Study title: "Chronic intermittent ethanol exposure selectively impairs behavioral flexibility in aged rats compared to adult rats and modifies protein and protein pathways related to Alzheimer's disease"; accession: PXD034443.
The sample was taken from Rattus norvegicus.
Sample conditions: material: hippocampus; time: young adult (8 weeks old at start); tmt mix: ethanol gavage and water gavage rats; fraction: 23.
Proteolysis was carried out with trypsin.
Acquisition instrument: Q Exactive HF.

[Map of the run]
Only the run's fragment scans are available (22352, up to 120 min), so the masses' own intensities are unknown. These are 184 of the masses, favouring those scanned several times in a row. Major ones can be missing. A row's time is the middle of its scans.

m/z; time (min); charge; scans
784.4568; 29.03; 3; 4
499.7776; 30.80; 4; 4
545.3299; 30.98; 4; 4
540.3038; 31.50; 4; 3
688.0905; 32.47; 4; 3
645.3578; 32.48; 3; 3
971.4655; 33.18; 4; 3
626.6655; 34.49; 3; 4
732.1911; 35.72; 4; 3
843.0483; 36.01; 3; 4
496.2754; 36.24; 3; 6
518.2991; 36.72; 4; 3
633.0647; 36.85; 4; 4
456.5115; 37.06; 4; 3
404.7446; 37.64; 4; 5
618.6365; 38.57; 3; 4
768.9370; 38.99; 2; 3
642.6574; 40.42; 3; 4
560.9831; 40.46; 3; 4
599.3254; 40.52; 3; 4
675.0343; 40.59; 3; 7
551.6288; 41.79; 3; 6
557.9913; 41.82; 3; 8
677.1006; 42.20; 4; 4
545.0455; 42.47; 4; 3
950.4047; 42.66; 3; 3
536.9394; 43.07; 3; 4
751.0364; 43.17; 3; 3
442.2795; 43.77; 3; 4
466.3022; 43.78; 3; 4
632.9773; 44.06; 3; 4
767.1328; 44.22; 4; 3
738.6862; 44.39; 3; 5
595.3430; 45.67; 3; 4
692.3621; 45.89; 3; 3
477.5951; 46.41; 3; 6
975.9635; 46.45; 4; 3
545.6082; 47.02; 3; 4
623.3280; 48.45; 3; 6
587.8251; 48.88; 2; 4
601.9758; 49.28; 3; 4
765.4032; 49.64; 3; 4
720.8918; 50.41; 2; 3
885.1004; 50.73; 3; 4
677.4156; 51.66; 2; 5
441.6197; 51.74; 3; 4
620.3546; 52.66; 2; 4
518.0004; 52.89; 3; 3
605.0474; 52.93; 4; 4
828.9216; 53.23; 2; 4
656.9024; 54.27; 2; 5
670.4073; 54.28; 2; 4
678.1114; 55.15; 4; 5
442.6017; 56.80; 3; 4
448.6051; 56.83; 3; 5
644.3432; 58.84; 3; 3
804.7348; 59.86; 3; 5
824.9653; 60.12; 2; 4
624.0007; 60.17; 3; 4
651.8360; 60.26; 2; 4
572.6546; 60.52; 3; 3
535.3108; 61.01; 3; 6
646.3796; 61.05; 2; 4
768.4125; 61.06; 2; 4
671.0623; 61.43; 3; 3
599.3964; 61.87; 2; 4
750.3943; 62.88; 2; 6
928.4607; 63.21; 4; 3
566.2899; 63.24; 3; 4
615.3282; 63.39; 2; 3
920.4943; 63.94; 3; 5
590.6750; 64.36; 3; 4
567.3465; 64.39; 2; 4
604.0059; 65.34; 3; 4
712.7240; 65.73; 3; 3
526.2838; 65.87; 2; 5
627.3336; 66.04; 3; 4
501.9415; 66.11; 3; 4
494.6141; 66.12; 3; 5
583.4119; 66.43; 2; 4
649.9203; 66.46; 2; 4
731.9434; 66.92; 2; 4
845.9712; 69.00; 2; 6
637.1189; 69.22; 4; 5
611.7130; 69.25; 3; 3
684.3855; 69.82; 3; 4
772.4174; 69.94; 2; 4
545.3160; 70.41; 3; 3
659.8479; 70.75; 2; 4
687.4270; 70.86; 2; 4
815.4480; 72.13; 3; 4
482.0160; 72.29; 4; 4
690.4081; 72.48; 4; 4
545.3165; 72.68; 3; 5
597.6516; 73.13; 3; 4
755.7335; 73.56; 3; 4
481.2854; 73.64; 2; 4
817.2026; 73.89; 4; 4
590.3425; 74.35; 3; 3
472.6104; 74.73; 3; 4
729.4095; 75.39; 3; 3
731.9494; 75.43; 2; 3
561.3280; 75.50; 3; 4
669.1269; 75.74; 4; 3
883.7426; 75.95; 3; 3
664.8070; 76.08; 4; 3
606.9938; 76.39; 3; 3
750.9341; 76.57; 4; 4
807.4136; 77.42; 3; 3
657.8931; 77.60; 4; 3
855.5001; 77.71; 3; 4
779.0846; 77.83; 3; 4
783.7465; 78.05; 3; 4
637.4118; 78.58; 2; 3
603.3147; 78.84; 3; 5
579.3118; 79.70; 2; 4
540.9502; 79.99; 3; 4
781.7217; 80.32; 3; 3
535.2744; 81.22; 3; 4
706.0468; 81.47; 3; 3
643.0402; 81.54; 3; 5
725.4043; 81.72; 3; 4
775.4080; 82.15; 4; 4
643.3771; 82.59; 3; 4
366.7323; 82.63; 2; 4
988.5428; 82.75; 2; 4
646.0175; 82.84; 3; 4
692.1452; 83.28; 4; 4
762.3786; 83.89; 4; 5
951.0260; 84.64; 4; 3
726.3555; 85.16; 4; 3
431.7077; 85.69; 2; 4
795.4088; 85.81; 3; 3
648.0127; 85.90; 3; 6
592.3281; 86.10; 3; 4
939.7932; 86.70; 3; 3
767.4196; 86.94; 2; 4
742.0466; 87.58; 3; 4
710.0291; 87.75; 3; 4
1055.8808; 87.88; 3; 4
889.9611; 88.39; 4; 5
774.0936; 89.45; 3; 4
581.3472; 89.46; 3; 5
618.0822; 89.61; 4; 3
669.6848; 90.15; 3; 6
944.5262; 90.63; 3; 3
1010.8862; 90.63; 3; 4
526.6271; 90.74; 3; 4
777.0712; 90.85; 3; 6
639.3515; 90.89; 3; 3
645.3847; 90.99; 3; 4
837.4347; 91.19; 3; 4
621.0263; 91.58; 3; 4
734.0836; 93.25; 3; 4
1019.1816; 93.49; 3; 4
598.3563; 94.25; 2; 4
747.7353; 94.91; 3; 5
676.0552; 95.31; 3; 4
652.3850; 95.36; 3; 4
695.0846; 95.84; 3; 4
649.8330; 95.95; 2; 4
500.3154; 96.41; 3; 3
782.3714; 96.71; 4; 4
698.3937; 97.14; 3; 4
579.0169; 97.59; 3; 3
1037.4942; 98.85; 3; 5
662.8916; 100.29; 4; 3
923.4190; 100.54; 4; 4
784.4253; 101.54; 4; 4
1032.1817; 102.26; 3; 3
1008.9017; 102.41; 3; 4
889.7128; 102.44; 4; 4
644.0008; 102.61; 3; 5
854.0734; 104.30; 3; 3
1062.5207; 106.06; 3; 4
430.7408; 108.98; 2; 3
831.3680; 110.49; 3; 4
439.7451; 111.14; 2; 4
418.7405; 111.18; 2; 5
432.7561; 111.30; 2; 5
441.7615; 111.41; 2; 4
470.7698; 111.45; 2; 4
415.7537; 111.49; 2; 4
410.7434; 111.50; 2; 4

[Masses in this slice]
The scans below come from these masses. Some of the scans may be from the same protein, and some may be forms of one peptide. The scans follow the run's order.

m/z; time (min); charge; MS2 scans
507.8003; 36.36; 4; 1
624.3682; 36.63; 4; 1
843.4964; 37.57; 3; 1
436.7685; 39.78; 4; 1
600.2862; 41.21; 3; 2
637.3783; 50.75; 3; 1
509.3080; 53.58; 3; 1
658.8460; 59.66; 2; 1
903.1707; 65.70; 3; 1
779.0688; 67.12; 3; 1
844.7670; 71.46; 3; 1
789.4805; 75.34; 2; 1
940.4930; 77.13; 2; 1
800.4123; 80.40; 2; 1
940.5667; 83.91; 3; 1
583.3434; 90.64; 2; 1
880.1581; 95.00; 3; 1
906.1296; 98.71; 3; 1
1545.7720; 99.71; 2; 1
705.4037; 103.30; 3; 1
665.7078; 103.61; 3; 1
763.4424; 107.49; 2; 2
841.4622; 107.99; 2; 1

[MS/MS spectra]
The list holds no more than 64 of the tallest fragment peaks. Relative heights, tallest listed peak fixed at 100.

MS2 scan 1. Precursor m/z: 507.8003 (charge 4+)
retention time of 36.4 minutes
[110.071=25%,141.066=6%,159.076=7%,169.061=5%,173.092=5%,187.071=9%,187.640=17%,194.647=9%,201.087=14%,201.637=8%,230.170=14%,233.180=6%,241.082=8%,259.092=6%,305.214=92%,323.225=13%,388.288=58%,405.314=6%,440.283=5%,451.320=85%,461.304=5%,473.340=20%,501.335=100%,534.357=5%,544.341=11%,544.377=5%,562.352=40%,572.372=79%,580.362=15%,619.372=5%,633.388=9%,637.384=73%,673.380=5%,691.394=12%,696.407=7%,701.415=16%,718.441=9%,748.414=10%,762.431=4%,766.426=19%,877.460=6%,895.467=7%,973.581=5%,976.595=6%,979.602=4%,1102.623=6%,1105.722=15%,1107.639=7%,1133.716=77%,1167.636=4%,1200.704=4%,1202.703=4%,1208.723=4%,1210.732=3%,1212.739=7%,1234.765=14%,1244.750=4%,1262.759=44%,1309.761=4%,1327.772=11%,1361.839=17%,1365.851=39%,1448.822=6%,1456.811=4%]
Interpreted peaks: 451.320 -> y1, 580.362 -> y2, 637.384 -> y3, 766.426 -> y4, 895.467 -> y5, 1327.772 -> y6, 1456.811 -> y7, 501.335 -> b2, 572.372 -> b3, 701.415 -> b4, 1133.716 -> b5, 1262.759 -> b6, 696.407 -> b7^2+, 1448.822 -> b8, 562.352 -> y2-H2O, 619.372 -> y3-H2O, 748.414 -> y4-H2O, 877.460 -> y5-H2O, 1309.761 -> y6-H2O, 1244.750 -> b6-H2O, 473.340 -> a2, 544.377 -> a3, 1105.722 -> a5, 1234.765 -> a6, 159.076 -> internal-EG-CO, 169.061 -> internal-EG-H2O, 173.092 -> internal-AE-CO, 187.071 -> internal-EG, 201.087 -> internal-AE, 241.082 -> internal-EE-H2O, 259.092 -> internal-EE, 633.388 -> internal-AEK(tmtpro), 673.380 -> internal-EK(tmtpro)E-H2O, 691.394 -> internal-EK(tmtpro)E, 762.431 -> internal-AEK(tmtpro)E, 305.214 -> intact tag
Potential peptides: {"(tmtpro)-PVAEK(tmtpro)EEGEK(tmtpro)": "very strong"}
From: Family with sequence similarity 114, member A2 (Fam114a2, A0ABK0LAK6)

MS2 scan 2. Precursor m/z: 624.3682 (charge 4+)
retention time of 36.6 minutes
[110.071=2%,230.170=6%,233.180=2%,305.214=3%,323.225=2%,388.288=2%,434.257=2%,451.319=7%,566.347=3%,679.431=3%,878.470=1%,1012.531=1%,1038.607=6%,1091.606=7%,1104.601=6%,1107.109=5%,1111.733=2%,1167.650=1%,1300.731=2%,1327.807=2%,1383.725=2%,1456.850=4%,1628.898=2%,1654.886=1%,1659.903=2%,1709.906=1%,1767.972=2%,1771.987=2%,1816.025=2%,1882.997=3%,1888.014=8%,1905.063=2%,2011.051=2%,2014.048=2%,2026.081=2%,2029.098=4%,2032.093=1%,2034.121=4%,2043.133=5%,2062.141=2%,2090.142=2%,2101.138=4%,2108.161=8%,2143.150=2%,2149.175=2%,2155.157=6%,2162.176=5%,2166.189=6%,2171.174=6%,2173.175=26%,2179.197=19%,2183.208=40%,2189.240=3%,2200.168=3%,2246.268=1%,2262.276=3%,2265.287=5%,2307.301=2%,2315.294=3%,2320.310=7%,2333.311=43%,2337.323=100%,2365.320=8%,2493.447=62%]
Interpreted peaks: 451.319 -> y1, 566.347 -> y2, 679.431 -> y3, 1111.733 -> y4, 1327.807 -> y6, 1456.850 -> y7, 1628.898 -> y9, 434.257 -> b1, 1038.607 -> b4, 1167.650 -> b5, 1383.725 -> b7, 1816.025 -> b8, 305.214 -> intact tag
Potential peptides: {"(tmtpro)-EK(tmtpro)GDESEK(tmtpro)LDK(tmtpro)": "strong"}
From: Arf-GAP with coiled-coil, ANK repeat and PH domain-containing protein 2 (Acap2, Q5FVC7)

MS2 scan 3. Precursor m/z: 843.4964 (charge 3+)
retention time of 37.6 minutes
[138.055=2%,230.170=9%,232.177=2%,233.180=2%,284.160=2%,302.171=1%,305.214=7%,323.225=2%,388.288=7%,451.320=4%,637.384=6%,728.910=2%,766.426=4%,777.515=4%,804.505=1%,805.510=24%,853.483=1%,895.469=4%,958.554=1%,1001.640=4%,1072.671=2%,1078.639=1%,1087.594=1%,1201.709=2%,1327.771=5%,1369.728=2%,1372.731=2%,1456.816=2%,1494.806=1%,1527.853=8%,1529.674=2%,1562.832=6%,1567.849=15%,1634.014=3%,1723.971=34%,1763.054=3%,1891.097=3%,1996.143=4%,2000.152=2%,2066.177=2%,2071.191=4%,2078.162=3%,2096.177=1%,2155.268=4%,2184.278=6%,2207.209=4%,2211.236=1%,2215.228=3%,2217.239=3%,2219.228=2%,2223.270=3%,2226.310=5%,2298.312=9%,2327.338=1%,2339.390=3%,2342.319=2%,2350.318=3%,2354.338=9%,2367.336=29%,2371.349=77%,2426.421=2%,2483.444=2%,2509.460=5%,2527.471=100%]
Against scan 1, the neutral mass is about 500.30 Da heavier. The peaks in common include scan 1's y1, y3, y4, y5, y6 and y7. Moved by the same mass: that scan's b2 to 1001.640 (b7 here), b3 to 1072.671 (b8 here), b4 to 1201.709 (b9 here), b5 to 1634.014 (b10 here), b6 to 1763.054 (b11 here).
Interpreted peaks: 451.320 -> y1, 637.384 -> y3, 766.426 -> y4, 895.469 -> y5, 1327.771 -> y6, 1456.816 -> y7, 728.910 -> y7^2+, 1527.853 -> y8, 1723.971 -> y10, 1078.639 -> y11^2+, 302.171 -> b3, 805.510 -> b5, 1001.640 -> b7, 1072.671 -> b8, 1201.709 -> b9, 1634.014 -> b10, 1763.054 -> b11, 2078.162 -> b14, 853.483 -> y10-H2O^2+, 284.160 -> b3-H2O, 777.515 -> a5, 958.554 -> internal-PVAEK(tmtpro)E, 305.214 -> intact tag
Potential peptides: {"TSLAK(tmtpro)PVAEK(tmtpro)EEGEK(tmtpro)": "very strong"}
From: Family with sequence similarity 114, member A2 (Fam114a2, A0ABK0LAK6)

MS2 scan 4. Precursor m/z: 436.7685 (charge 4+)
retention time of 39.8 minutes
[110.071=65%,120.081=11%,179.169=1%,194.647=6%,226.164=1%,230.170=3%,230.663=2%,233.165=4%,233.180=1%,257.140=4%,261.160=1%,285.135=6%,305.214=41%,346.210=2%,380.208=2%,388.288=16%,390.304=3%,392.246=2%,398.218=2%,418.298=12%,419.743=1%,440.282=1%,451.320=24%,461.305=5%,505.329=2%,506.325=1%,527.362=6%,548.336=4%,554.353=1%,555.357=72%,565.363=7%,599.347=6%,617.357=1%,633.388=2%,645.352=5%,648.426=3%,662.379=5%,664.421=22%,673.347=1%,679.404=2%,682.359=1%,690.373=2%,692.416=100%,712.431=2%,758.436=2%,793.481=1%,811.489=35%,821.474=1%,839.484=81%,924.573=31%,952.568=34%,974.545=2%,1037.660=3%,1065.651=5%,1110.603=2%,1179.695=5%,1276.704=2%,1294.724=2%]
Interpreted peaks: 451.320 -> y1, 226.164 -> y1^2+, 565.363 -> y2, 679.404 -> y3, 418.298 -> b1, 555.357 -> b2, 692.416 -> b3, 839.484 -> b4, 952.568 -> b5, 1065.651 -> b6, 1179.695 -> b7, 548.336 -> y2-NH3, 662.379 -> y3-NH3, 821.474 -> b4-H2O, 1276.704 -> b8-NH3, 390.304 -> a1, 527.362 -> a2, 664.421 -> a3, 811.489 -> a4, 924.573 -> a5, 1037.660 -> a6, 233.165 -> internal-FI-CO, 257.140 -> internal-HF-CO, 261.160 -> internal-FI, 285.135 -> internal-HF, 398.218 -> internal-HFI, 110.071 -> immonium H, 120.081 -> immonium F, 305.214 -> intact tag
Potential peptides: {"(tmtpro)-IHHFIINNK(tmtpro)": "very strong"}
From: Anoctamin (Ano3, F1M0A0)

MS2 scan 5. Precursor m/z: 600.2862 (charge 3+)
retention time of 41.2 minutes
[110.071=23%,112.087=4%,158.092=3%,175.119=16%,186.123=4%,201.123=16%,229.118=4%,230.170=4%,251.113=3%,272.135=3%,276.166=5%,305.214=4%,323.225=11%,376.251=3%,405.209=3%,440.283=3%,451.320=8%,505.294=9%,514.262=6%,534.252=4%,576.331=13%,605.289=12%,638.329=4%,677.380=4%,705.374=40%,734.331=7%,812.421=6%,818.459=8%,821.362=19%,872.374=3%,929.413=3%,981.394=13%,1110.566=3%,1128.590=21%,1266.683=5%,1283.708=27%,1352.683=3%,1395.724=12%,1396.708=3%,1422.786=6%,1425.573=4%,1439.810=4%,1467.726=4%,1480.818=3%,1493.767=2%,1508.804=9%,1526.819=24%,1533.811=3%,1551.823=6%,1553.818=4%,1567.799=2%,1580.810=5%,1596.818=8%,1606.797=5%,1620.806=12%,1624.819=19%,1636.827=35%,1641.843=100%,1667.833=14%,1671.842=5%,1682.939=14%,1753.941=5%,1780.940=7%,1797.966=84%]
Interpreted peaks: 175.119 -> y1, 276.166 -> y2, 405.209 -> y3, 534.252 -> y4, 605.289 -> y5, 734.331 -> y6, 821.362 -> y7, 981.394 -> y8, 376.251 -> b1, 505.294 -> b2, 576.331 -> b3, 705.374 -> b4, 818.459 -> b5, 158.092 -> y1-NH3, 677.380 -> a4, 112.087 -> immonium R-NH3, 305.214 -> intact tag
Potential peptides: {"(tmtpro)-AEAELC(cam)SEAEETR": "very strong"}
From: Myosin heavy chain 14 (Myh14, A0A8I6A9A3)

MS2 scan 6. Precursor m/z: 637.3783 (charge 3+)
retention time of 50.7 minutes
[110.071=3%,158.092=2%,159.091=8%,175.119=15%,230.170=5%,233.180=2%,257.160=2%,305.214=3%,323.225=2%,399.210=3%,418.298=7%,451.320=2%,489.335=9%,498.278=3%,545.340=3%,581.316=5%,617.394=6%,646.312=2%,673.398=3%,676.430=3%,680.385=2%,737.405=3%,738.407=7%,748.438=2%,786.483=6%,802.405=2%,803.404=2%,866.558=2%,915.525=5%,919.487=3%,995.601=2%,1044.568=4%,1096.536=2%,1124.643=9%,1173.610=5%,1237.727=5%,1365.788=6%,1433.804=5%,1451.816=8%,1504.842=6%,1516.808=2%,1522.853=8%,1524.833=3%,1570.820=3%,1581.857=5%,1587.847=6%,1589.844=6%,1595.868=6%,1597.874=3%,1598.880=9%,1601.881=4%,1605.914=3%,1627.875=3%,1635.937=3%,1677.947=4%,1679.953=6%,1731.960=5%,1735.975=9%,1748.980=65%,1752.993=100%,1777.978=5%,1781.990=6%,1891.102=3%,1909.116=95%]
Interpreted peaks: 175.119 -> y1, 545.340 -> y5, 673.398 -> y6, 786.483 -> y7, 915.525 -> y8, 1044.568 -> y9, 1173.610 -> y10, 866.558 -> b2, 995.601 -> b3, 1124.643 -> b4, 1237.727 -> b5, 1365.788 -> b6, 158.092 -> y1-NH3, 257.160 -> y2-NH3, 305.214 -> intact tag
Potential peptides: {"(tmtpro)-K(tmtpro)EEELQSALVR": "strong"}
From: Myosin heavy chain 14 (Myh14, A0A8I6A9A3)

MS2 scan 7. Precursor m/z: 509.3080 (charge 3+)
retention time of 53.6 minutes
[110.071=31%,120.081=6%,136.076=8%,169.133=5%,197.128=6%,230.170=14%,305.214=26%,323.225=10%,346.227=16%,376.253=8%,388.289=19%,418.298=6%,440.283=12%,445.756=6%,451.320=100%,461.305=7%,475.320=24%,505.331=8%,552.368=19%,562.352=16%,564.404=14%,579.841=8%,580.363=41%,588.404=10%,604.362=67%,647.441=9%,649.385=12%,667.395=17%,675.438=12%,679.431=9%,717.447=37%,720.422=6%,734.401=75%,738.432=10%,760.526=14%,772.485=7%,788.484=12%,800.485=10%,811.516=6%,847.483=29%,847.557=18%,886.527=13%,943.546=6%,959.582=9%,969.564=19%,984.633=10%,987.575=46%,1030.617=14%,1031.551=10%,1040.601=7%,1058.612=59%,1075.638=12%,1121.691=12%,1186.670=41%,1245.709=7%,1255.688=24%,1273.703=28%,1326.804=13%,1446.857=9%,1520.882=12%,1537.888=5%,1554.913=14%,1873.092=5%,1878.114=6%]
Interpreted peaks: 451.320 -> y1, 580.363 -> y2, 679.431 -> y3, 505.331 -> b2, 562.352 -> b3, 734.401 -> b5, 847.483 -> b6, 305.214 -> intact tag
Potential peptides: {"(tmtpro)-TVGGDLVEK(tmtpro)": "very strong"}
From: Phenylalanine--tRNA ligase, mitochondrial (Fars2, Q6AYQ3)

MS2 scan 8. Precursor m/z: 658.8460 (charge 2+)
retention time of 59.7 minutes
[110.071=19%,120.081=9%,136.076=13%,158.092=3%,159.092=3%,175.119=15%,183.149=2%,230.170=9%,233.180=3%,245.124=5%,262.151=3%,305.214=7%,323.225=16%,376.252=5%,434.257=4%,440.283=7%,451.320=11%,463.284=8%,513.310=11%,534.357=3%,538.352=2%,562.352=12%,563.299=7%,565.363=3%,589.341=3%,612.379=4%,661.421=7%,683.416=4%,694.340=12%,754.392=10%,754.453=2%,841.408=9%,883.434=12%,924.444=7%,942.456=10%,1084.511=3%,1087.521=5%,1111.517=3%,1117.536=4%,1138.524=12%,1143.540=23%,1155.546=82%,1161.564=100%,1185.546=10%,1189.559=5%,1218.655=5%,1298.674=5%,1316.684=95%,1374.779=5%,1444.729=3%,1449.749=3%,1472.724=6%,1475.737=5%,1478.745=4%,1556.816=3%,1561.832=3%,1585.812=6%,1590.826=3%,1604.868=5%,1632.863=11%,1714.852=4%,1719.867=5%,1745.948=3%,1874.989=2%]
Interpreted peaks: 175.119 -> y1, 262.151 -> y2, 754.392 -> y6, 883.434 -> y7, 434.257 -> b1, 563.299 -> b2, 694.340 -> b3, 841.408 -> b4, 942.456 -> b5, 158.092 -> y1-NH3, 245.124 -> y2-NH3, 924.444 -> b5-H2O, 1316.684 -> precursor, 120.081 -> immonium F, 305.214 -> intact tag
Potential peptides: {"(tmtpro)-EEMFTLSR": "very strong"}
From: Myosin heavy chain 14 (Myh14, A0A8I6A9A3)

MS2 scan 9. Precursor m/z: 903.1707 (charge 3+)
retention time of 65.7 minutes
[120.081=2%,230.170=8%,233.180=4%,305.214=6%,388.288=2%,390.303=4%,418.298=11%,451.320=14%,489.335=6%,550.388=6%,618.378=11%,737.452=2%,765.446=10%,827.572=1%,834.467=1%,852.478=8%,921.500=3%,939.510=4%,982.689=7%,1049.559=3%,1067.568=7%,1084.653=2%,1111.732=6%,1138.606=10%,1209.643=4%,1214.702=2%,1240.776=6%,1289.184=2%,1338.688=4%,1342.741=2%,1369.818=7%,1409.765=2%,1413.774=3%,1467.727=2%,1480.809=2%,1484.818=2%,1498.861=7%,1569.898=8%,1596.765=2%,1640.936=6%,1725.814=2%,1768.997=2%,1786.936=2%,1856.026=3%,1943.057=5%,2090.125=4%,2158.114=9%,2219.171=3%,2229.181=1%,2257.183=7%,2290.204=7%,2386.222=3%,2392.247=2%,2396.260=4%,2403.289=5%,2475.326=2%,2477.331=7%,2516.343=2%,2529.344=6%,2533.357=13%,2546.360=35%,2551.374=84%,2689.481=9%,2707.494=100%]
Interpreted peaks: 451.320 -> y1, 550.388 -> y2, 982.689 -> y3, 1111.732 -> y4, 1240.776 -> y5, 1369.818 -> y6, 1498.861 -> y7, 1569.898 -> y8, 1640.936 -> y9, 1768.997 -> y10, 1856.026 -> y11, 1943.057 -> y12, 2090.125 -> y13, 2219.171 -> y14, 2290.204 -> y15, 418.298 -> b1, 489.335 -> b2, 618.378 -> b3, 765.446 -> b4, 852.478 -> b5, 939.510 -> b6, 1067.568 -> b7, 1138.606 -> b8, 1209.643 -> b9, 1338.688 -> b10, 1467.727 -> b11, 1596.765 -> b12, 1725.814 -> b13, 2158.114 -> b14, 2257.183 -> b15, 834.467 -> b5-H2O, 921.500 -> b6-H2O, 1049.559 -> b7-H2O, 390.303 -> a1, 737.452 -> a4, 2229.181 -> a15, 2707.494 -> precursor, 120.081 -> immonium F, 305.214 -> intact tag
Potential peptides: {"(tmtpro)-LAEFSSQAAEEEEK(tmtpro)VK(tmtpro)": "very strong"}
From: Myosin heavy chain 14 (Myh14, A0A8I6A9A3)

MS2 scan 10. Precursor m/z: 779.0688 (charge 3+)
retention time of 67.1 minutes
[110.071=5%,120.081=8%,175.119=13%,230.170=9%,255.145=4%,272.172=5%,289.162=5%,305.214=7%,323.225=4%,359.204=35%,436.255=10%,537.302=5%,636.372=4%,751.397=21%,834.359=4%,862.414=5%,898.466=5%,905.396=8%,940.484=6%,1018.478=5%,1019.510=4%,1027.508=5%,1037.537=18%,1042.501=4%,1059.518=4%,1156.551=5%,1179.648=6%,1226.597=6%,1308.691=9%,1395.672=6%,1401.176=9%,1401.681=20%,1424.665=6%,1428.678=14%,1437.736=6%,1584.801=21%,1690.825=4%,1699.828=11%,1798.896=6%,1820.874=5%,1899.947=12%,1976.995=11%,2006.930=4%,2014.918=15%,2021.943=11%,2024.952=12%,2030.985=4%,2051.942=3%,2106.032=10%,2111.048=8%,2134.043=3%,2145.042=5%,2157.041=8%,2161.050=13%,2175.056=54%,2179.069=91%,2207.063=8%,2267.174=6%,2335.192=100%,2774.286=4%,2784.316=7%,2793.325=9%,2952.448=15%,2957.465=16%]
Interpreted peaks: 175.119 -> y1, 272.172 -> y2, 359.204 -> y3, 1179.648 -> y7, 1308.691 -> y8, 1437.736 -> y9, 1584.801 -> y10, 1699.828 -> y11, 1798.896 -> y12, 1899.947 -> y13, 436.255 -> b1, 537.302 -> b2, 636.372 -> b3, 751.397 -> b4, 898.466 -> b5, 1027.508 -> b6, 1156.551 -> b7, 1976.995 -> b11, 255.145 -> y2-NH3, 2335.192 -> precursor, 120.081 -> immonium F, 305.214 -> intact tag
Potential peptides: {"(tmtpro)-MTVDFEEC(cam)LK(tmtpro)DSPR": "very strong"}
From: Arf-GAP with coiled-coil, ANK repeat and PH domain-containing protein 2 (Acap2, Q5FVC7)

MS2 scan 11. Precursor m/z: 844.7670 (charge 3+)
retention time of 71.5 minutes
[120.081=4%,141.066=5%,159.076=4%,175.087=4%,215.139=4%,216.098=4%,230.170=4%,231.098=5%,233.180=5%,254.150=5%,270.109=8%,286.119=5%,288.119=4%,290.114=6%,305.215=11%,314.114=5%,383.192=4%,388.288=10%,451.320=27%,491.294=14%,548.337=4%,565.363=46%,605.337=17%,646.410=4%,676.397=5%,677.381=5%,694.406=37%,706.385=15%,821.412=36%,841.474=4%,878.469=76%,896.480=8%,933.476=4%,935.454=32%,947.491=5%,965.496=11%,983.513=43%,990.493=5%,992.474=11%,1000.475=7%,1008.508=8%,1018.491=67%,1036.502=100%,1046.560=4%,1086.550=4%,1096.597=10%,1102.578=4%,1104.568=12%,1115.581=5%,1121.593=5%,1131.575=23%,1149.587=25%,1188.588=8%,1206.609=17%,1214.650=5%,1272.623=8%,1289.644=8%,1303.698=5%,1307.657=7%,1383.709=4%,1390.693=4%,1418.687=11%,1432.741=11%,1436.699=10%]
Interpreted peaks: 451.320 -> y1, 565.363 -> y2, 694.406 -> y3, 896.480 -> y4, 983.513 -> y5, 1096.597 -> y6, 1383.709 -> y9, 491.294 -> b1, 605.337 -> b2, 706.385 -> b3, 821.412 -> b4, 935.454 -> b5, 1036.502 -> b6, 1149.587 -> b7, 1206.609 -> b8, 1307.657 -> b9, 1436.699 -> b10, 548.337 -> y2-NH3, 676.397 -> y3-H2O, 677.381 -> y3-NH3, 878.469 -> y4-H2O, 965.496 -> y5-H2O, 1018.491 -> b6-H2O, 1131.575 -> b7-H2O, 1188.588 -> b8-H2O, 1289.644 -> b9-H2O, 1418.687 -> b10-H2O, 1008.508 -> a6, 1121.593 -> a7, 141.066 -> internal-GT-H2O, 159.076 -> internal-GT, 215.139 -> internal-TL, 216.098 -> internal-NT, 231.098 -> internal-TE, 270.109 -> internal-GTE-H2O, 288.119 -> internal-GTE, 290.114 -> internal-SW(ox), 305.215 -> intact tag
Potential peptides: {"(tmtpro)-WNTDNTLGTEISW(ox)ENK(tmtpro)": "strong"}
From: Non-selective voltage-gated ion channel VDAC3 (Vdac3, Q9R1Z0)

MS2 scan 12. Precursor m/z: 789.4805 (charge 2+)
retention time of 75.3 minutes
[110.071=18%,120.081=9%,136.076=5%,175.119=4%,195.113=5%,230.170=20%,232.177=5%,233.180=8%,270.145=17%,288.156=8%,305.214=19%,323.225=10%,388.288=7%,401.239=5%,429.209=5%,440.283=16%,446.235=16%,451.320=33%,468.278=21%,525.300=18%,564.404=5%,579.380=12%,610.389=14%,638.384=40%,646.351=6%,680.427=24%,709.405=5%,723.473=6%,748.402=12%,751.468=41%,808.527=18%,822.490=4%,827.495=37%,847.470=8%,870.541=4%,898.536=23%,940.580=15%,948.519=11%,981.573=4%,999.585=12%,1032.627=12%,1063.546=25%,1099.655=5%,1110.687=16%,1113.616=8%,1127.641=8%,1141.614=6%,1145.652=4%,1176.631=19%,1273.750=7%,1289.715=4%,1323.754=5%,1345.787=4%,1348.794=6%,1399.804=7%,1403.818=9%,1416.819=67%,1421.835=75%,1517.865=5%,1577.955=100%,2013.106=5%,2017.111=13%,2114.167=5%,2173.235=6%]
Interpreted peaks: 451.320 -> y1, 579.380 -> y2, 680.427 -> y3, 827.495 -> y4, 940.580 -> y5, 1110.687 -> y7, 468.278 -> b1, 525.300 -> b2, 638.384 -> b3, 751.468 -> b4, 898.536 -> b5, 999.585 -> b6, 1127.641 -> b7, 981.573 -> b6-H2O, 440.283 -> a1, 610.389 -> a3, 723.473 -> a4, 870.541 -> a5, 1099.655 -> a7, 1577.955 -> precursor, 120.081 -> immonium F, 136.076 -> immonium Y, 305.214 -> intact tag
Potential peptides: {"(tmtpro)-YGLIFTQK(tmtpro)": "very strong"}
From: Non-selective voltage-gated ion channel VDAC3 (Vdac3, Q9R1Z0)

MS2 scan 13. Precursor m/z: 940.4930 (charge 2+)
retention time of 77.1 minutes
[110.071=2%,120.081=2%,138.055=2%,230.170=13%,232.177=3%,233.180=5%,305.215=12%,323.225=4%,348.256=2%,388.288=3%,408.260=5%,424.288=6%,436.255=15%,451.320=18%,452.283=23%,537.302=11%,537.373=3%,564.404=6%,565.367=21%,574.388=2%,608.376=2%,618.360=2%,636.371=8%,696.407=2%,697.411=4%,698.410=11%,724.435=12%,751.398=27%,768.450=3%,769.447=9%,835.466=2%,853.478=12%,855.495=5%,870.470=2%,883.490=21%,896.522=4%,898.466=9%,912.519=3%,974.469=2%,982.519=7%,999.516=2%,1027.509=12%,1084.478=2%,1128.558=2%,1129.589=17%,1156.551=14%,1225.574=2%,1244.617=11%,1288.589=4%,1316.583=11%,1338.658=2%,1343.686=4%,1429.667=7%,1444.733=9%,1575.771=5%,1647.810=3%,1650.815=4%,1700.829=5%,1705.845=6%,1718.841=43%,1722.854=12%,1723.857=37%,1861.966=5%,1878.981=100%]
Relative to scan 10, this peptide measures about 455.21 Da lighter. The peaks in common include that scan's b1, b2, b3, b4, b5, b6 and b7. Shifted by that mass: that scan's y7 to 724.435 (y3 here), y8 to 853.478 (y4 here), y9 to 982.519 (y5 here), y10 to 1129.589 (y6 here), y11 to 1244.617 (y7 here).
Interpreted peaks: 451.320 -> y1, 564.404 -> y2, 724.435 -> y3, 853.478 -> y4, 982.519 -> y5, 1129.589 -> y6, 1244.617 -> y7, 1343.686 -> y8, 1444.733 -> y9, 436.255 -> b1, 537.302 -> b2, 636.371 -> b3, 751.398 -> b4, 898.466 -> b5, 1027.509 -> b6, 1156.551 -> b7, 1316.583 -> b8, 1429.667 -> b9, 835.466 -> y4-H2O, 618.360 -> b3-H2O, 408.260 -> a1, 608.376 -> a3, 870.470 -> a5, 999.516 -> a6, 1128.558 -> a7, 1288.589 -> a8, 120.081 -> immonium F, 305.215 -> intact tag
Potential peptides: {"(tmtpro)-MTVDFEEC(cam)LK(tmtpro)": "very strong"}
From: Arf-GAP with coiled-coil, ANK repeat and PH domain-containing protein 2 (Acap2, Q5FVC7)

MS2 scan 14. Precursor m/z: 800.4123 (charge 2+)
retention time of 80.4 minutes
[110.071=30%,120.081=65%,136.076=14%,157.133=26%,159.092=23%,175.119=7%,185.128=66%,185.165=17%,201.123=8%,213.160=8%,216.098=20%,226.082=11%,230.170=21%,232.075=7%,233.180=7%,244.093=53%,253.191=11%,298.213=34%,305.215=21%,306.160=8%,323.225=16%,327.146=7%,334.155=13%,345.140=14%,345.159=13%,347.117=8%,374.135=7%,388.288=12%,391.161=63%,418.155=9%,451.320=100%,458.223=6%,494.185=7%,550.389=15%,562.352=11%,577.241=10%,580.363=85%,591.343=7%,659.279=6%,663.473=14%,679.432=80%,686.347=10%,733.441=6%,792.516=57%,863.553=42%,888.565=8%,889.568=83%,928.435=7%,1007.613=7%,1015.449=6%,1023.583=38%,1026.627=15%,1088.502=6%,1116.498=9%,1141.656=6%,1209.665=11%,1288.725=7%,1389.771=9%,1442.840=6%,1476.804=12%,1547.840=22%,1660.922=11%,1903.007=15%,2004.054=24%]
Interpreted peaks: 451.320 -> y1, 580.363 -> y2, 679.432 -> y3, 792.516 -> y4, 863.553 -> y5, 1023.583 -> y6, 1209.665 -> y7, 244.093 -> b2, 391.161 -> b3, 577.241 -> b4, 562.352 -> y2-H2O, 226.082 -> b2-H2O, 374.135 -> b3-NH3, 216.098 -> a2, 157.133 -> internal-AL-CO, 185.128 -> internal-AL, 185.165 -> internal-LV-CO, 213.160 -> internal-LV, 232.075 -> internal-C(cam)A, 306.160 -> internal-FW-CO, 334.155 -> internal-FW, 345.159 -> internal-C(cam)AL, 347.117 -> internal-WC(cam), 418.155 -> internal-WC(cam)A, 494.185 -> internal-FWC(cam), 120.081 -> immonium F, 159.092 -> immonium W, 305.215 -> intact tag
Potential peptides: {"NEFWC(cam)ALVEK(tmtpro)": "very strong"}
From: Calpain-5 (Capn5, G3V7U6)

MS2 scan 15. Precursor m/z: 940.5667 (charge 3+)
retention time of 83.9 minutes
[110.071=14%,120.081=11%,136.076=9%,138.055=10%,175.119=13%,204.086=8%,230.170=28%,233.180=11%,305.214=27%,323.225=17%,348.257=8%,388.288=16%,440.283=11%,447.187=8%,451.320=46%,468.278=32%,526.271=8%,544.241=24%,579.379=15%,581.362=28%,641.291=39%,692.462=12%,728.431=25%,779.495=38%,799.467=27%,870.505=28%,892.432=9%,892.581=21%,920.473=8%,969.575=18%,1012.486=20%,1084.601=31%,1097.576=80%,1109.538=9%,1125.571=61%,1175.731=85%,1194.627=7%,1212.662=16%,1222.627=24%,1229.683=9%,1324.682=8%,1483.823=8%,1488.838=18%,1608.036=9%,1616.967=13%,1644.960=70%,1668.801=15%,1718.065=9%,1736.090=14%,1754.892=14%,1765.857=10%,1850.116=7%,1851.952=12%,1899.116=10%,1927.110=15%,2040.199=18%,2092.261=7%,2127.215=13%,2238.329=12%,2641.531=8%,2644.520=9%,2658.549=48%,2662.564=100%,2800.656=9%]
Interpreted peaks: 451.320 -> y1, 579.379 -> y2, 692.462 -> y3, 779.495 -> y4, 892.581 -> y5, 1175.731 -> y8, 1608.036 -> y9, 1736.090 -> y10, 2092.261 -> y14, 468.278 -> b1, 581.362 -> b2, 728.431 -> b3, 799.467 -> b4, 870.505 -> b5, 969.575 -> b6, 1084.601 -> b7, 1212.662 -> b8, 1644.960 -> b9, 440.283 -> a1, 1616.967 -> a9, 120.081 -> immonium F, 136.076 -> immonium Y, 305.214 -> intact tag
Potential peptides: {"(tmtpro)-YIFAAVDQK(tmtpro)PSVISLQK(tmtpro)": "very strong"}
From: Rho guanine nucleotide exchange factor 28 (Arhgef28, P0C6P5)

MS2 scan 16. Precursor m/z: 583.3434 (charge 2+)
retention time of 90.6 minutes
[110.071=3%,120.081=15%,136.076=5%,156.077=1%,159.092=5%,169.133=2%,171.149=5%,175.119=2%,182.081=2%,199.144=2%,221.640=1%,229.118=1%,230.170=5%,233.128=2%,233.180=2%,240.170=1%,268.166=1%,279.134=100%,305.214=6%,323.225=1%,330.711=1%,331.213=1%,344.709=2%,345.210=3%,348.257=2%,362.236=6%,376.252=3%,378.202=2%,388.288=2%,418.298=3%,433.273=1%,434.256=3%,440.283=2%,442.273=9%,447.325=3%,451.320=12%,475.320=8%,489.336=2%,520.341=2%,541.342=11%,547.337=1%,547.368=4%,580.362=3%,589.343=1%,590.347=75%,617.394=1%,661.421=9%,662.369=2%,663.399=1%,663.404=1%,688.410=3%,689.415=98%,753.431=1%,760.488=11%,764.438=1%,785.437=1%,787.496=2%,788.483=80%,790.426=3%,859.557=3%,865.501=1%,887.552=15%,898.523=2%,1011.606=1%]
Interpreted peaks: 182.081 -> y1, 279.134 -> y2, 378.202 -> y3, 362.236 -> b1, 475.320 -> b2, 590.347 -> b3, 689.415 -> b4, 788.483 -> b5, 887.552 -> b6, 447.325 -> a2, 661.421 -> a4, 760.488 -> a5, 859.557 -> a6, 171.149 -> internal-VV-CO, 199.144 -> internal-VV, 229.118 -> internal-ID, 136.076 -> immonium Y, 305.214 -> intact tag
Potential peptides: {"(tmtpro)-GIDVVVPY": "very strong"}
From: Ral GTPase-activating protein subunit beta (Ralgapb, P86410)

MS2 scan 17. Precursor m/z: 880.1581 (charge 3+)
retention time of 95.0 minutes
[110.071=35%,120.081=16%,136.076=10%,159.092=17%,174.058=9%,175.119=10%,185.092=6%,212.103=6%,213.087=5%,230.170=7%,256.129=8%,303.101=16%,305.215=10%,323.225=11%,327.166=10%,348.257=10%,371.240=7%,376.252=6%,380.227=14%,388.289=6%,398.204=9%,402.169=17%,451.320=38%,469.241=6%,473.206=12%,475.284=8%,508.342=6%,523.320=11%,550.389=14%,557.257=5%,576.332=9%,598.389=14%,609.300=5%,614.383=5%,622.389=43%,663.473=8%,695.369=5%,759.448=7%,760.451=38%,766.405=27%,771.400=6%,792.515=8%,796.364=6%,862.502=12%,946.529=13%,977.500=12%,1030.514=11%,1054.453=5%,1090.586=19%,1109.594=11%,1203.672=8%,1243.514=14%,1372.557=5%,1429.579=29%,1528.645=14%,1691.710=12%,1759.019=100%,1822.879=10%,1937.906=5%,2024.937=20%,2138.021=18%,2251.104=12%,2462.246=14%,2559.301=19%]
Interpreted peaks: 451.320 -> y1, 550.389 -> y2, 663.473 -> y3, 792.515 -> y4, 695.369 -> b4, 766.405 -> b5, 977.500 -> b7, 1090.586 -> b8, 1203.672 -> b9, 120.081 -> immonium F, 305.215 -> intact tag
Potential peptides: {"(tmtpro)-EGGFAPNILENSEALELVK(tmtpro)": "very strong"}
From: Gamma-enolase (Eno2, P07323)

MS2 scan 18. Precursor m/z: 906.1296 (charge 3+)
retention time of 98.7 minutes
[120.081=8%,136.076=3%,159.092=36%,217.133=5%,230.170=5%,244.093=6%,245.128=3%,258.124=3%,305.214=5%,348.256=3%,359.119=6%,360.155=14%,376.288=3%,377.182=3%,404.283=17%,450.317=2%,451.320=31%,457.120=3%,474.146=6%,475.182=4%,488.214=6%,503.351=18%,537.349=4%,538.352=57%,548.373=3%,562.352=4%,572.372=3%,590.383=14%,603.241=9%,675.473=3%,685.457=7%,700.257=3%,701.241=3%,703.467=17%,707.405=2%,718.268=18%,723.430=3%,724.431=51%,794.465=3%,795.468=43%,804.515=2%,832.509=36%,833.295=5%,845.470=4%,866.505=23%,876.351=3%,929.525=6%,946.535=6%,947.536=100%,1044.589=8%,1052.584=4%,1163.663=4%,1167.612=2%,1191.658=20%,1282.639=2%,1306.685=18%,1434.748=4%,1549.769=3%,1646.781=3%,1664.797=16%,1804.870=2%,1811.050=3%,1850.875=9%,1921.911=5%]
Interpreted peaks: 451.320 -> y1, 538.352 -> y2, 724.431 -> y3, 795.468 -> y4, 866.505 -> y5, 1052.584 -> y6, 1167.612 -> y7, 1282.639 -> y8, 404.283 -> b1, 503.351 -> b2, 590.383 -> b3, 703.467 -> b4, 832.509 -> b5, 947.536 -> b6, 1044.589 -> b7, 1191.658 -> b8, 1306.685 -> b9, 1434.748 -> b10, 1549.769 -> b11, 1664.797 -> b12, 1850.875 -> b13, 1921.911 -> b14, 707.405 -> y3-NH3, 572.372 -> b3-H2O, 685.457 -> b4-H2O, 929.525 -> b6-H2O, 1646.781 -> b12-H2O, 376.288 -> a1, 675.473 -> a4, 804.515 -> a5, 1163.663 -> a8, 217.133 -> internal-PF-CO, 244.093 -> internal-DQ, 245.128 -> internal-PF, 258.124 -> internal-WA, 359.119 -> internal-DQD, 360.155 -> internal-DPF, 474.146 -> internal-DQDD, 475.182 -> internal-DPFD, 488.214 -> internal-PFDQ, 603.241 -> internal-PFDQD, 718.268 -> internal-PFDQDD, 120.081 -> immonium F, 159.092 -> immonium W, 305.214 -> intact tag
Potential peptides: {"(tmtpro)-VVSIEDPFDQDDWAAWSK(tmtpro)": "very strong"}
From: Gamma-enolase (Eno2, P07323)

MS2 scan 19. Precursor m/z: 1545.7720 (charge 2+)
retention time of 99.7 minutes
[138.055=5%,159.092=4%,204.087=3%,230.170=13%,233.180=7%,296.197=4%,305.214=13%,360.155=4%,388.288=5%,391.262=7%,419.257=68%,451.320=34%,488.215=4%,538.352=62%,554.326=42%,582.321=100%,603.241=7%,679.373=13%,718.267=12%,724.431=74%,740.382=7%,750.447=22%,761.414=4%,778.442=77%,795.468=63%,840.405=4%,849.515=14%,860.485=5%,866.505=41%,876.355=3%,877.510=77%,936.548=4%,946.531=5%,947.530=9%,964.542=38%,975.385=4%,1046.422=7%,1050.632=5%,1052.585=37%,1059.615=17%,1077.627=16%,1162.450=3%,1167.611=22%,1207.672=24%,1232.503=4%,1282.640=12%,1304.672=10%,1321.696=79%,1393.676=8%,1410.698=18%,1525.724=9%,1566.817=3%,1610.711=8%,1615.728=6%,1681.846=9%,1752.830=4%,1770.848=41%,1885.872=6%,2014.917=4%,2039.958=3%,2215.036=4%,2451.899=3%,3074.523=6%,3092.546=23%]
Relative to scan 18, the neutral mass is about 374.16 Da heavier. Shared peaks include that scan's y1, y2, y3, y4, y5, y6, y7 and y8. Shifted by that mass: scan 18's b1 to 778.442 (b4 here), b2 to 877.510 (b5 here), b3 to 964.542 (b6 here), b4 to 1077.627 (b7 here), b6 to 1321.696 (b9 here).
Interpreted peaks: 451.320 -> y1, 538.352 -> y2, 724.431 -> y3, 795.468 -> y4, 866.505 -> y5, 1052.585 -> y6, 1167.611 -> y7, 1282.640 -> y8, 1410.698 -> y9, 1525.724 -> y10, 419.257 -> b1, 582.321 -> b2, 679.373 -> b3, 778.442 -> b4, 877.510 -> b5, 964.542 -> b6, 1077.627 -> b7, 1321.696 -> b9, 1393.676 -> y9-NH3, 1752.830 -> y12-NH3, 761.414 -> b4-NH3, 860.485 -> b5-NH3, 946.531 -> b6-H2O, 1059.615 -> b7-H2O, 1304.672 -> b9-NH3, 391.262 -> a1, 554.326 -> a2, 750.447 -> a4, 849.515 -> a5, 936.548 -> a6, 296.197 -> internal-PVV, 360.155 -> internal-DPF, 488.215 -> internal-PFDQ, 603.241 -> internal-PFDQD, 718.267 -> internal-PFDQDD, 159.092 -> immonium W, 305.214 -> intact tag
Potential peptides: {"(tmtpro)-NYPVVSIEDPFDQDDWAAWSK(tmtpro)": "very strong"}
From: Gamma-enolase (Eno2, P07323)

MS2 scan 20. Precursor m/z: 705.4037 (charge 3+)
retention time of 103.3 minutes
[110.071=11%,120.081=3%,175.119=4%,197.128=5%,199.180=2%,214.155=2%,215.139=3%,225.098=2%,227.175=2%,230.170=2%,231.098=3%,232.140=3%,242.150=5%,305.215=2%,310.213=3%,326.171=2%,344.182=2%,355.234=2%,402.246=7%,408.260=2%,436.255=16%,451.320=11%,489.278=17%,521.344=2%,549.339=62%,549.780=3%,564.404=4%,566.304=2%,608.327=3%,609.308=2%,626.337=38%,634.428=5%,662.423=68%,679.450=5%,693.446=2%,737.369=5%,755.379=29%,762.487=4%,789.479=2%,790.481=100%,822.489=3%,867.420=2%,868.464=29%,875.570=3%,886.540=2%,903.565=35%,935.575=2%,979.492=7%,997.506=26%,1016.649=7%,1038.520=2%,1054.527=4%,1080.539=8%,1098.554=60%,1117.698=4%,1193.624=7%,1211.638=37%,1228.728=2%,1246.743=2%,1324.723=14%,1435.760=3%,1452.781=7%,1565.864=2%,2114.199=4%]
Interpreted peaks: 175.119 -> y1, 232.140 -> y2, 402.246 -> y4, 489.278 -> y5, 626.337 -> y6, 755.379 -> y7, 868.464 -> y8, 997.506 -> y9, 1098.554 -> y10, 549.780 -> y10^2+, 1211.638 -> y11, 1324.723 -> y12, 1452.781 -> y13, 1565.864 -> y14, 436.255 -> b1, 549.339 -> b2, 662.423 -> b3, 790.481 -> b4, 903.565 -> b5, 1016.649 -> b6, 1117.698 -> b7, 1246.743 -> b8, 608.327 -> y6-H2O, 609.308 -> y6-NH3, 737.369 -> y7-H2O, 979.492 -> y9-H2O, 1080.539 -> y10-H2O, 1193.624 -> y11-H2O, 1435.760 -> y13-NH3, 886.540 -> b5-NH3, 1228.728 -> b8-H2O, 408.260 -> a1, 521.344 -> a2, 634.428 -> a3, 762.487 -> a4, 875.570 -> a5, 2114.199 -> precursor, 197.128 -> internal-LT-H2O, 199.180 -> internal-LI-CO, 214.155 -> internal-IQ-CO, 215.139 -> internal-LT, 225.098 -> internal-HS, 227.175 -> internal-LI, 231.098 -> internal-TE, 242.150 -> internal-IQ, 326.171 -> internal-LTE-H2O, 344.182 -> internal-LTE, 355.234 -> internal-LIQ, 110.071 -> immonium H, 305.215 -> intact tag
Potential peptides: {"(tmtpro)-MLIQILTELEHSGIGR": "very strong"}
From: Serine/threonine-protein kinase mTOR (Mtor, P42346)

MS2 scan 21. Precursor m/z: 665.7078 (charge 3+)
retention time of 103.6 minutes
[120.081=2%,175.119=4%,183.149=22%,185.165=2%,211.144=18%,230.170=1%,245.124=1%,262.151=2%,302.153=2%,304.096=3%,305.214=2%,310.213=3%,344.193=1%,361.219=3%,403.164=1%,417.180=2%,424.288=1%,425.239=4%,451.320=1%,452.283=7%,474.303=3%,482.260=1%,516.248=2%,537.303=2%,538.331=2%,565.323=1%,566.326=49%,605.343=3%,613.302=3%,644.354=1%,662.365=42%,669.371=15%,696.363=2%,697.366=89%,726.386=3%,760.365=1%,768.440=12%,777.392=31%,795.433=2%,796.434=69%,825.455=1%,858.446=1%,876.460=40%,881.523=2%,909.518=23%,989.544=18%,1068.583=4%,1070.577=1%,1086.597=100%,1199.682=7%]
Interpreted peaks: 175.119 -> y1, 262.151 -> y2, 361.219 -> y3, 474.303 -> y4, 605.343 -> y5, 662.365 -> y6, 777.392 -> y7, 876.460 -> y8, 989.544 -> y9, 1086.597 -> y10, 1199.682 -> y11, 452.283 -> b1, 566.326 -> b2, 697.366 -> b3, 796.434 -> b4, 909.518 -> b5, 245.124 -> y2-NH3, 344.193 -> y3-NH3, 644.354 -> y6-H2O, 760.365 -> y7-NH3, 858.446 -> y8-H2O, 1068.583 -> y10-H2O, 424.288 -> a1, 538.331 -> a2, 669.371 -> a3, 768.440 -> a4, 881.523 -> a5, 183.149 -> internal-IP-CO, 211.144 -> internal-IP, 302.153 -> internal-GMI, 304.096 -> internal-DGM, 310.213 -> internal-VIP, 403.164 -> internal-VDGM, 417.180 -> internal-DGMI, 425.239 -> internal-PLVD, 482.260 -> internal-PLVDG, 613.302 -> internal-PLVDGM, 120.081 -> immonium F, 305.214 -> intact tag
Potential peptides: {"(tmtpro)-FNMVIPLVDGMIVSR": "very strong"}
From: Ral GTPase-activating protein subunit beta (Ralgapb, P86410)

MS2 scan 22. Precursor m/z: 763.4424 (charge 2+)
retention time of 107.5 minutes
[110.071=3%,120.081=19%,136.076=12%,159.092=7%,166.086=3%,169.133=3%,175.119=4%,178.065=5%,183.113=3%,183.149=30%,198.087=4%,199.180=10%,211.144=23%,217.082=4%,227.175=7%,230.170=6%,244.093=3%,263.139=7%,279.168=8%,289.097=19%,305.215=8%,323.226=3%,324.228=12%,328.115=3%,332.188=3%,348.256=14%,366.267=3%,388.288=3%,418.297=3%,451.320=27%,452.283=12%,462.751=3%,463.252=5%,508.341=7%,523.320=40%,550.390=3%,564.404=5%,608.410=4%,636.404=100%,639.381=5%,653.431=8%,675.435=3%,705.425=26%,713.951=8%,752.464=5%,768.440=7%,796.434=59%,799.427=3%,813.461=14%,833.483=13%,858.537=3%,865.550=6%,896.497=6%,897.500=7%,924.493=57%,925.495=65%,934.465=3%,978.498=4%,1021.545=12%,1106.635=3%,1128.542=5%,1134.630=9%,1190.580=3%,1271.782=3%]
Interpreted peaks: 166.086 -> y1, 279.168 -> y2, 452.283 -> b1, 523.320 -> b2, 636.404 -> b3, 796.434 -> b4, 924.493 -> b5, 1021.545 -> b6, 1134.630 -> b7, 608.410 -> a3, 768.440 -> a4, 896.497 -> a5, 1106.635 -> a7, 183.149 -> internal-PL-CO, 199.180 -> internal-LL-CO, 211.144 -> internal-PL, 227.175 -> internal-LL, 289.097 -> internal-C(cam)Q, 324.228 -> internal-PLL, 120.081 -> immonium F, 305.215 -> intact tag, 897.500 -> a5 isotope, 925.495 -> b5 isotope
Potential peptides: {"(tmtpro)-FALC(cam)QPLLLF": "very strong"}
From: TBC1 domain family member 24 (Tbc1d24, A0A0G2K5B0)

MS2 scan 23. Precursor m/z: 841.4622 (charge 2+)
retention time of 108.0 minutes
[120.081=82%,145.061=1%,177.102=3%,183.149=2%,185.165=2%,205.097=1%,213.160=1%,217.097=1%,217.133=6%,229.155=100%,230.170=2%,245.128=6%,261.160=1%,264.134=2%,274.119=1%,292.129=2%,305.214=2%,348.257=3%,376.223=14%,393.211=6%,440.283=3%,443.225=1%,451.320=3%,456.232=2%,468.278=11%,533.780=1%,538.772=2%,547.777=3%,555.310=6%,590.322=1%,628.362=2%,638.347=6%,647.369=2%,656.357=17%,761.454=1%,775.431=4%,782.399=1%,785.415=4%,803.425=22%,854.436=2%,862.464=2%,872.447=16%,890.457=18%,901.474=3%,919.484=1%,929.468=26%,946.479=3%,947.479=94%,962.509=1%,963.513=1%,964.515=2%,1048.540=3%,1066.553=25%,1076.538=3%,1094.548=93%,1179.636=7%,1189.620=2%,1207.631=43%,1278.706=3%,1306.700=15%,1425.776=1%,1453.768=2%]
Interpreted peaks: 229.155 -> y2, 376.223 -> y3, 468.278 -> b1, 555.310 -> b2, 656.357 -> b3, 803.425 -> b4, 890.457 -> b5, 947.479 -> b6, 1094.548 -> b7, 1207.631 -> b8, 1306.700 -> b9, 1453.768 -> b10, 638.347 -> b3-H2O, 785.415 -> b4-H2O, 872.447 -> b5-H2O, 929.468 -> b6-H2O, 1076.538 -> b7-H2O, 1189.620 -> b8-H2O, 440.283 -> a1, 628.362 -> a3, 775.431 -> a4, 862.464 -> a5, 919.484 -> a6, 1066.553 -> a7, 1179.636 -> a8, 1278.706 -> a9, 1425.776 -> a10, 145.061 -> internal-SG, 177.102 -> internal-GF-CO, 185.165 -> internal-LV-CO, 205.097 -> internal-GF, 213.160 -> internal-LV, 217.133 -> internal-FP-CO, 245.128 -> internal-FP, 261.160 -> internal-FL, 274.119 -> internal-FSG-H2O, 292.129 -> internal-FSG, 120.081 -> immonium F, 305.214 -> intact tag
Potential peptides: {"(tmtpro)-YSTFSGFLVFPL": "very strong"}
From: Cerebellin-1 (Cbln1, P63182) (or a close relative)

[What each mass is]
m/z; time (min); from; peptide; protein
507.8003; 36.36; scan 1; (tmtpro)-PVAEK(tmtpro)EEGEK(tmtpro); Fam114a2
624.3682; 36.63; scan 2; (tmtpro)-EK(tmtpro)GDESEK(tmtpro)LDK(tmtpro); Acap2
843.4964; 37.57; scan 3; TSLAK(tmtpro)PVAEK(tmtpro)EEGEK(tmtpro); Fam114a2
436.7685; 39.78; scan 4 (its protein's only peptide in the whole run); (tmtpro)-IHHFIINNK(tmtpro); Ano3 (rests on one peptide)
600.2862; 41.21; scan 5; (tmtpro)-AEAELC(cam)SEAEETR; Myh14
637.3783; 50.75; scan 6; (tmtpro)-K(tmtpro)EEELQSALVR; Myh14
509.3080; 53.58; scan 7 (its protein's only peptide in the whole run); (tmtpro)-TVGGDLVEK(tmtpro); Fars2 (rests on one peptide)
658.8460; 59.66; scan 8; (tmtpro)-EEMFTLSR; Myh14
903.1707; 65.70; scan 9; (tmtpro)-LAEFSSQAAEEEEK(tmtpro)VK(tmtpro); Myh14
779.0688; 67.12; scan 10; (tmtpro)-MTVDFEEC(cam)LK(tmtpro)DSPR; Acap2
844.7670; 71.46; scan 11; (tmtpro)-WNTDNTLGTEISW(ox)ENK(tmtpro); Vdac3
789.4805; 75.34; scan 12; (tmtpro)-YGLIFTQK(tmtpro); Vdac3
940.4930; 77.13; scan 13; (tmtpro)-MTVDFEEC(cam)LK(tmtpro); Acap2
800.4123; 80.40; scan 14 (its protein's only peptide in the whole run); NEFWC(cam)ALVEK(tmtpro); Capn5 (rests on one peptide)
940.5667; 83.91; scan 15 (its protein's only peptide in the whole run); (tmtpro)-YIFAAVDQK(tmtpro)PSVISLQK(tmtpro); Arhgef28 (rests on one peptide)
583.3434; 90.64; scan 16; (tmtpro)-GIDVVVPY; Ralgapb
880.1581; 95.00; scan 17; (tmtpro)-EGGFAPNILENSEALELVK(tmtpro); Eno2
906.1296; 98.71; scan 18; (tmtpro)-VVSIEDPFDQDDWAAWSK(tmtpro); Eno2
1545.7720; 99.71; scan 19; (tmtpro)-NYPVVSIEDPFDQDDWAAWSK(tmtpro); Eno2
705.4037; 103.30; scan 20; (tmtpro)-MLIQILTELEHSGIGR; Mtor
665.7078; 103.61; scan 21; (tmtpro)-FNMVIPLVDGMIVSR; Ralgapb
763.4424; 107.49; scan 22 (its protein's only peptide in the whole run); (tmtpro)-FALC(cam)QPLLLF; Tbc1d24 (rests on one peptide)
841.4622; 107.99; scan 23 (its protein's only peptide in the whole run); (tmtpro)-YSTFSGFLVFPL; Cbln1 (or a close relative) (rests on one peptide)

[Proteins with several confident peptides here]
- Scans 1 and 3: 2 peptides of Family with sequence similarity 114, member A2 (Fam114a2, A0ABK0LAK6). These scans cover residues 340-354 of its 499 residues.
- Scans 2, 10 and 13: 3 peptides of Arf-GAP with coiled-coil, ANK repeat and PH domain-containing protein 2 (Acap2, Q5FVC7). These scans cover residues 3-16 and 366-376 of its 770 residues.
- Scans 5, 6, 8 and 9: 4 peptides of Myosin heavy chain 14 (Myh14, A0A8I6A9A3). These scans cover residues 960-972, 1070-1085, 1150-1160 and 1731-1738 of its 2041 residues.
- Scans 11 and 12: 2 peptides of Non-selective voltage-gated ion channel VDAC3 (Vdac3, Q9R1Z0). These scans cover residues 67-90 of its 283 residues.
- Scans 16 and 21: 2 peptides of Ral GTPase-activating protein subunit beta (Ralgapb, P86410). These scans cover residues 567-574 and 1403-1417 of its 1484 residues.
- Scans 17, 18 and 19: 3 peptides of Gamma-enolase (Eno2, P07323). These scans cover residues 210-228 and 286-306 of its 434 residues.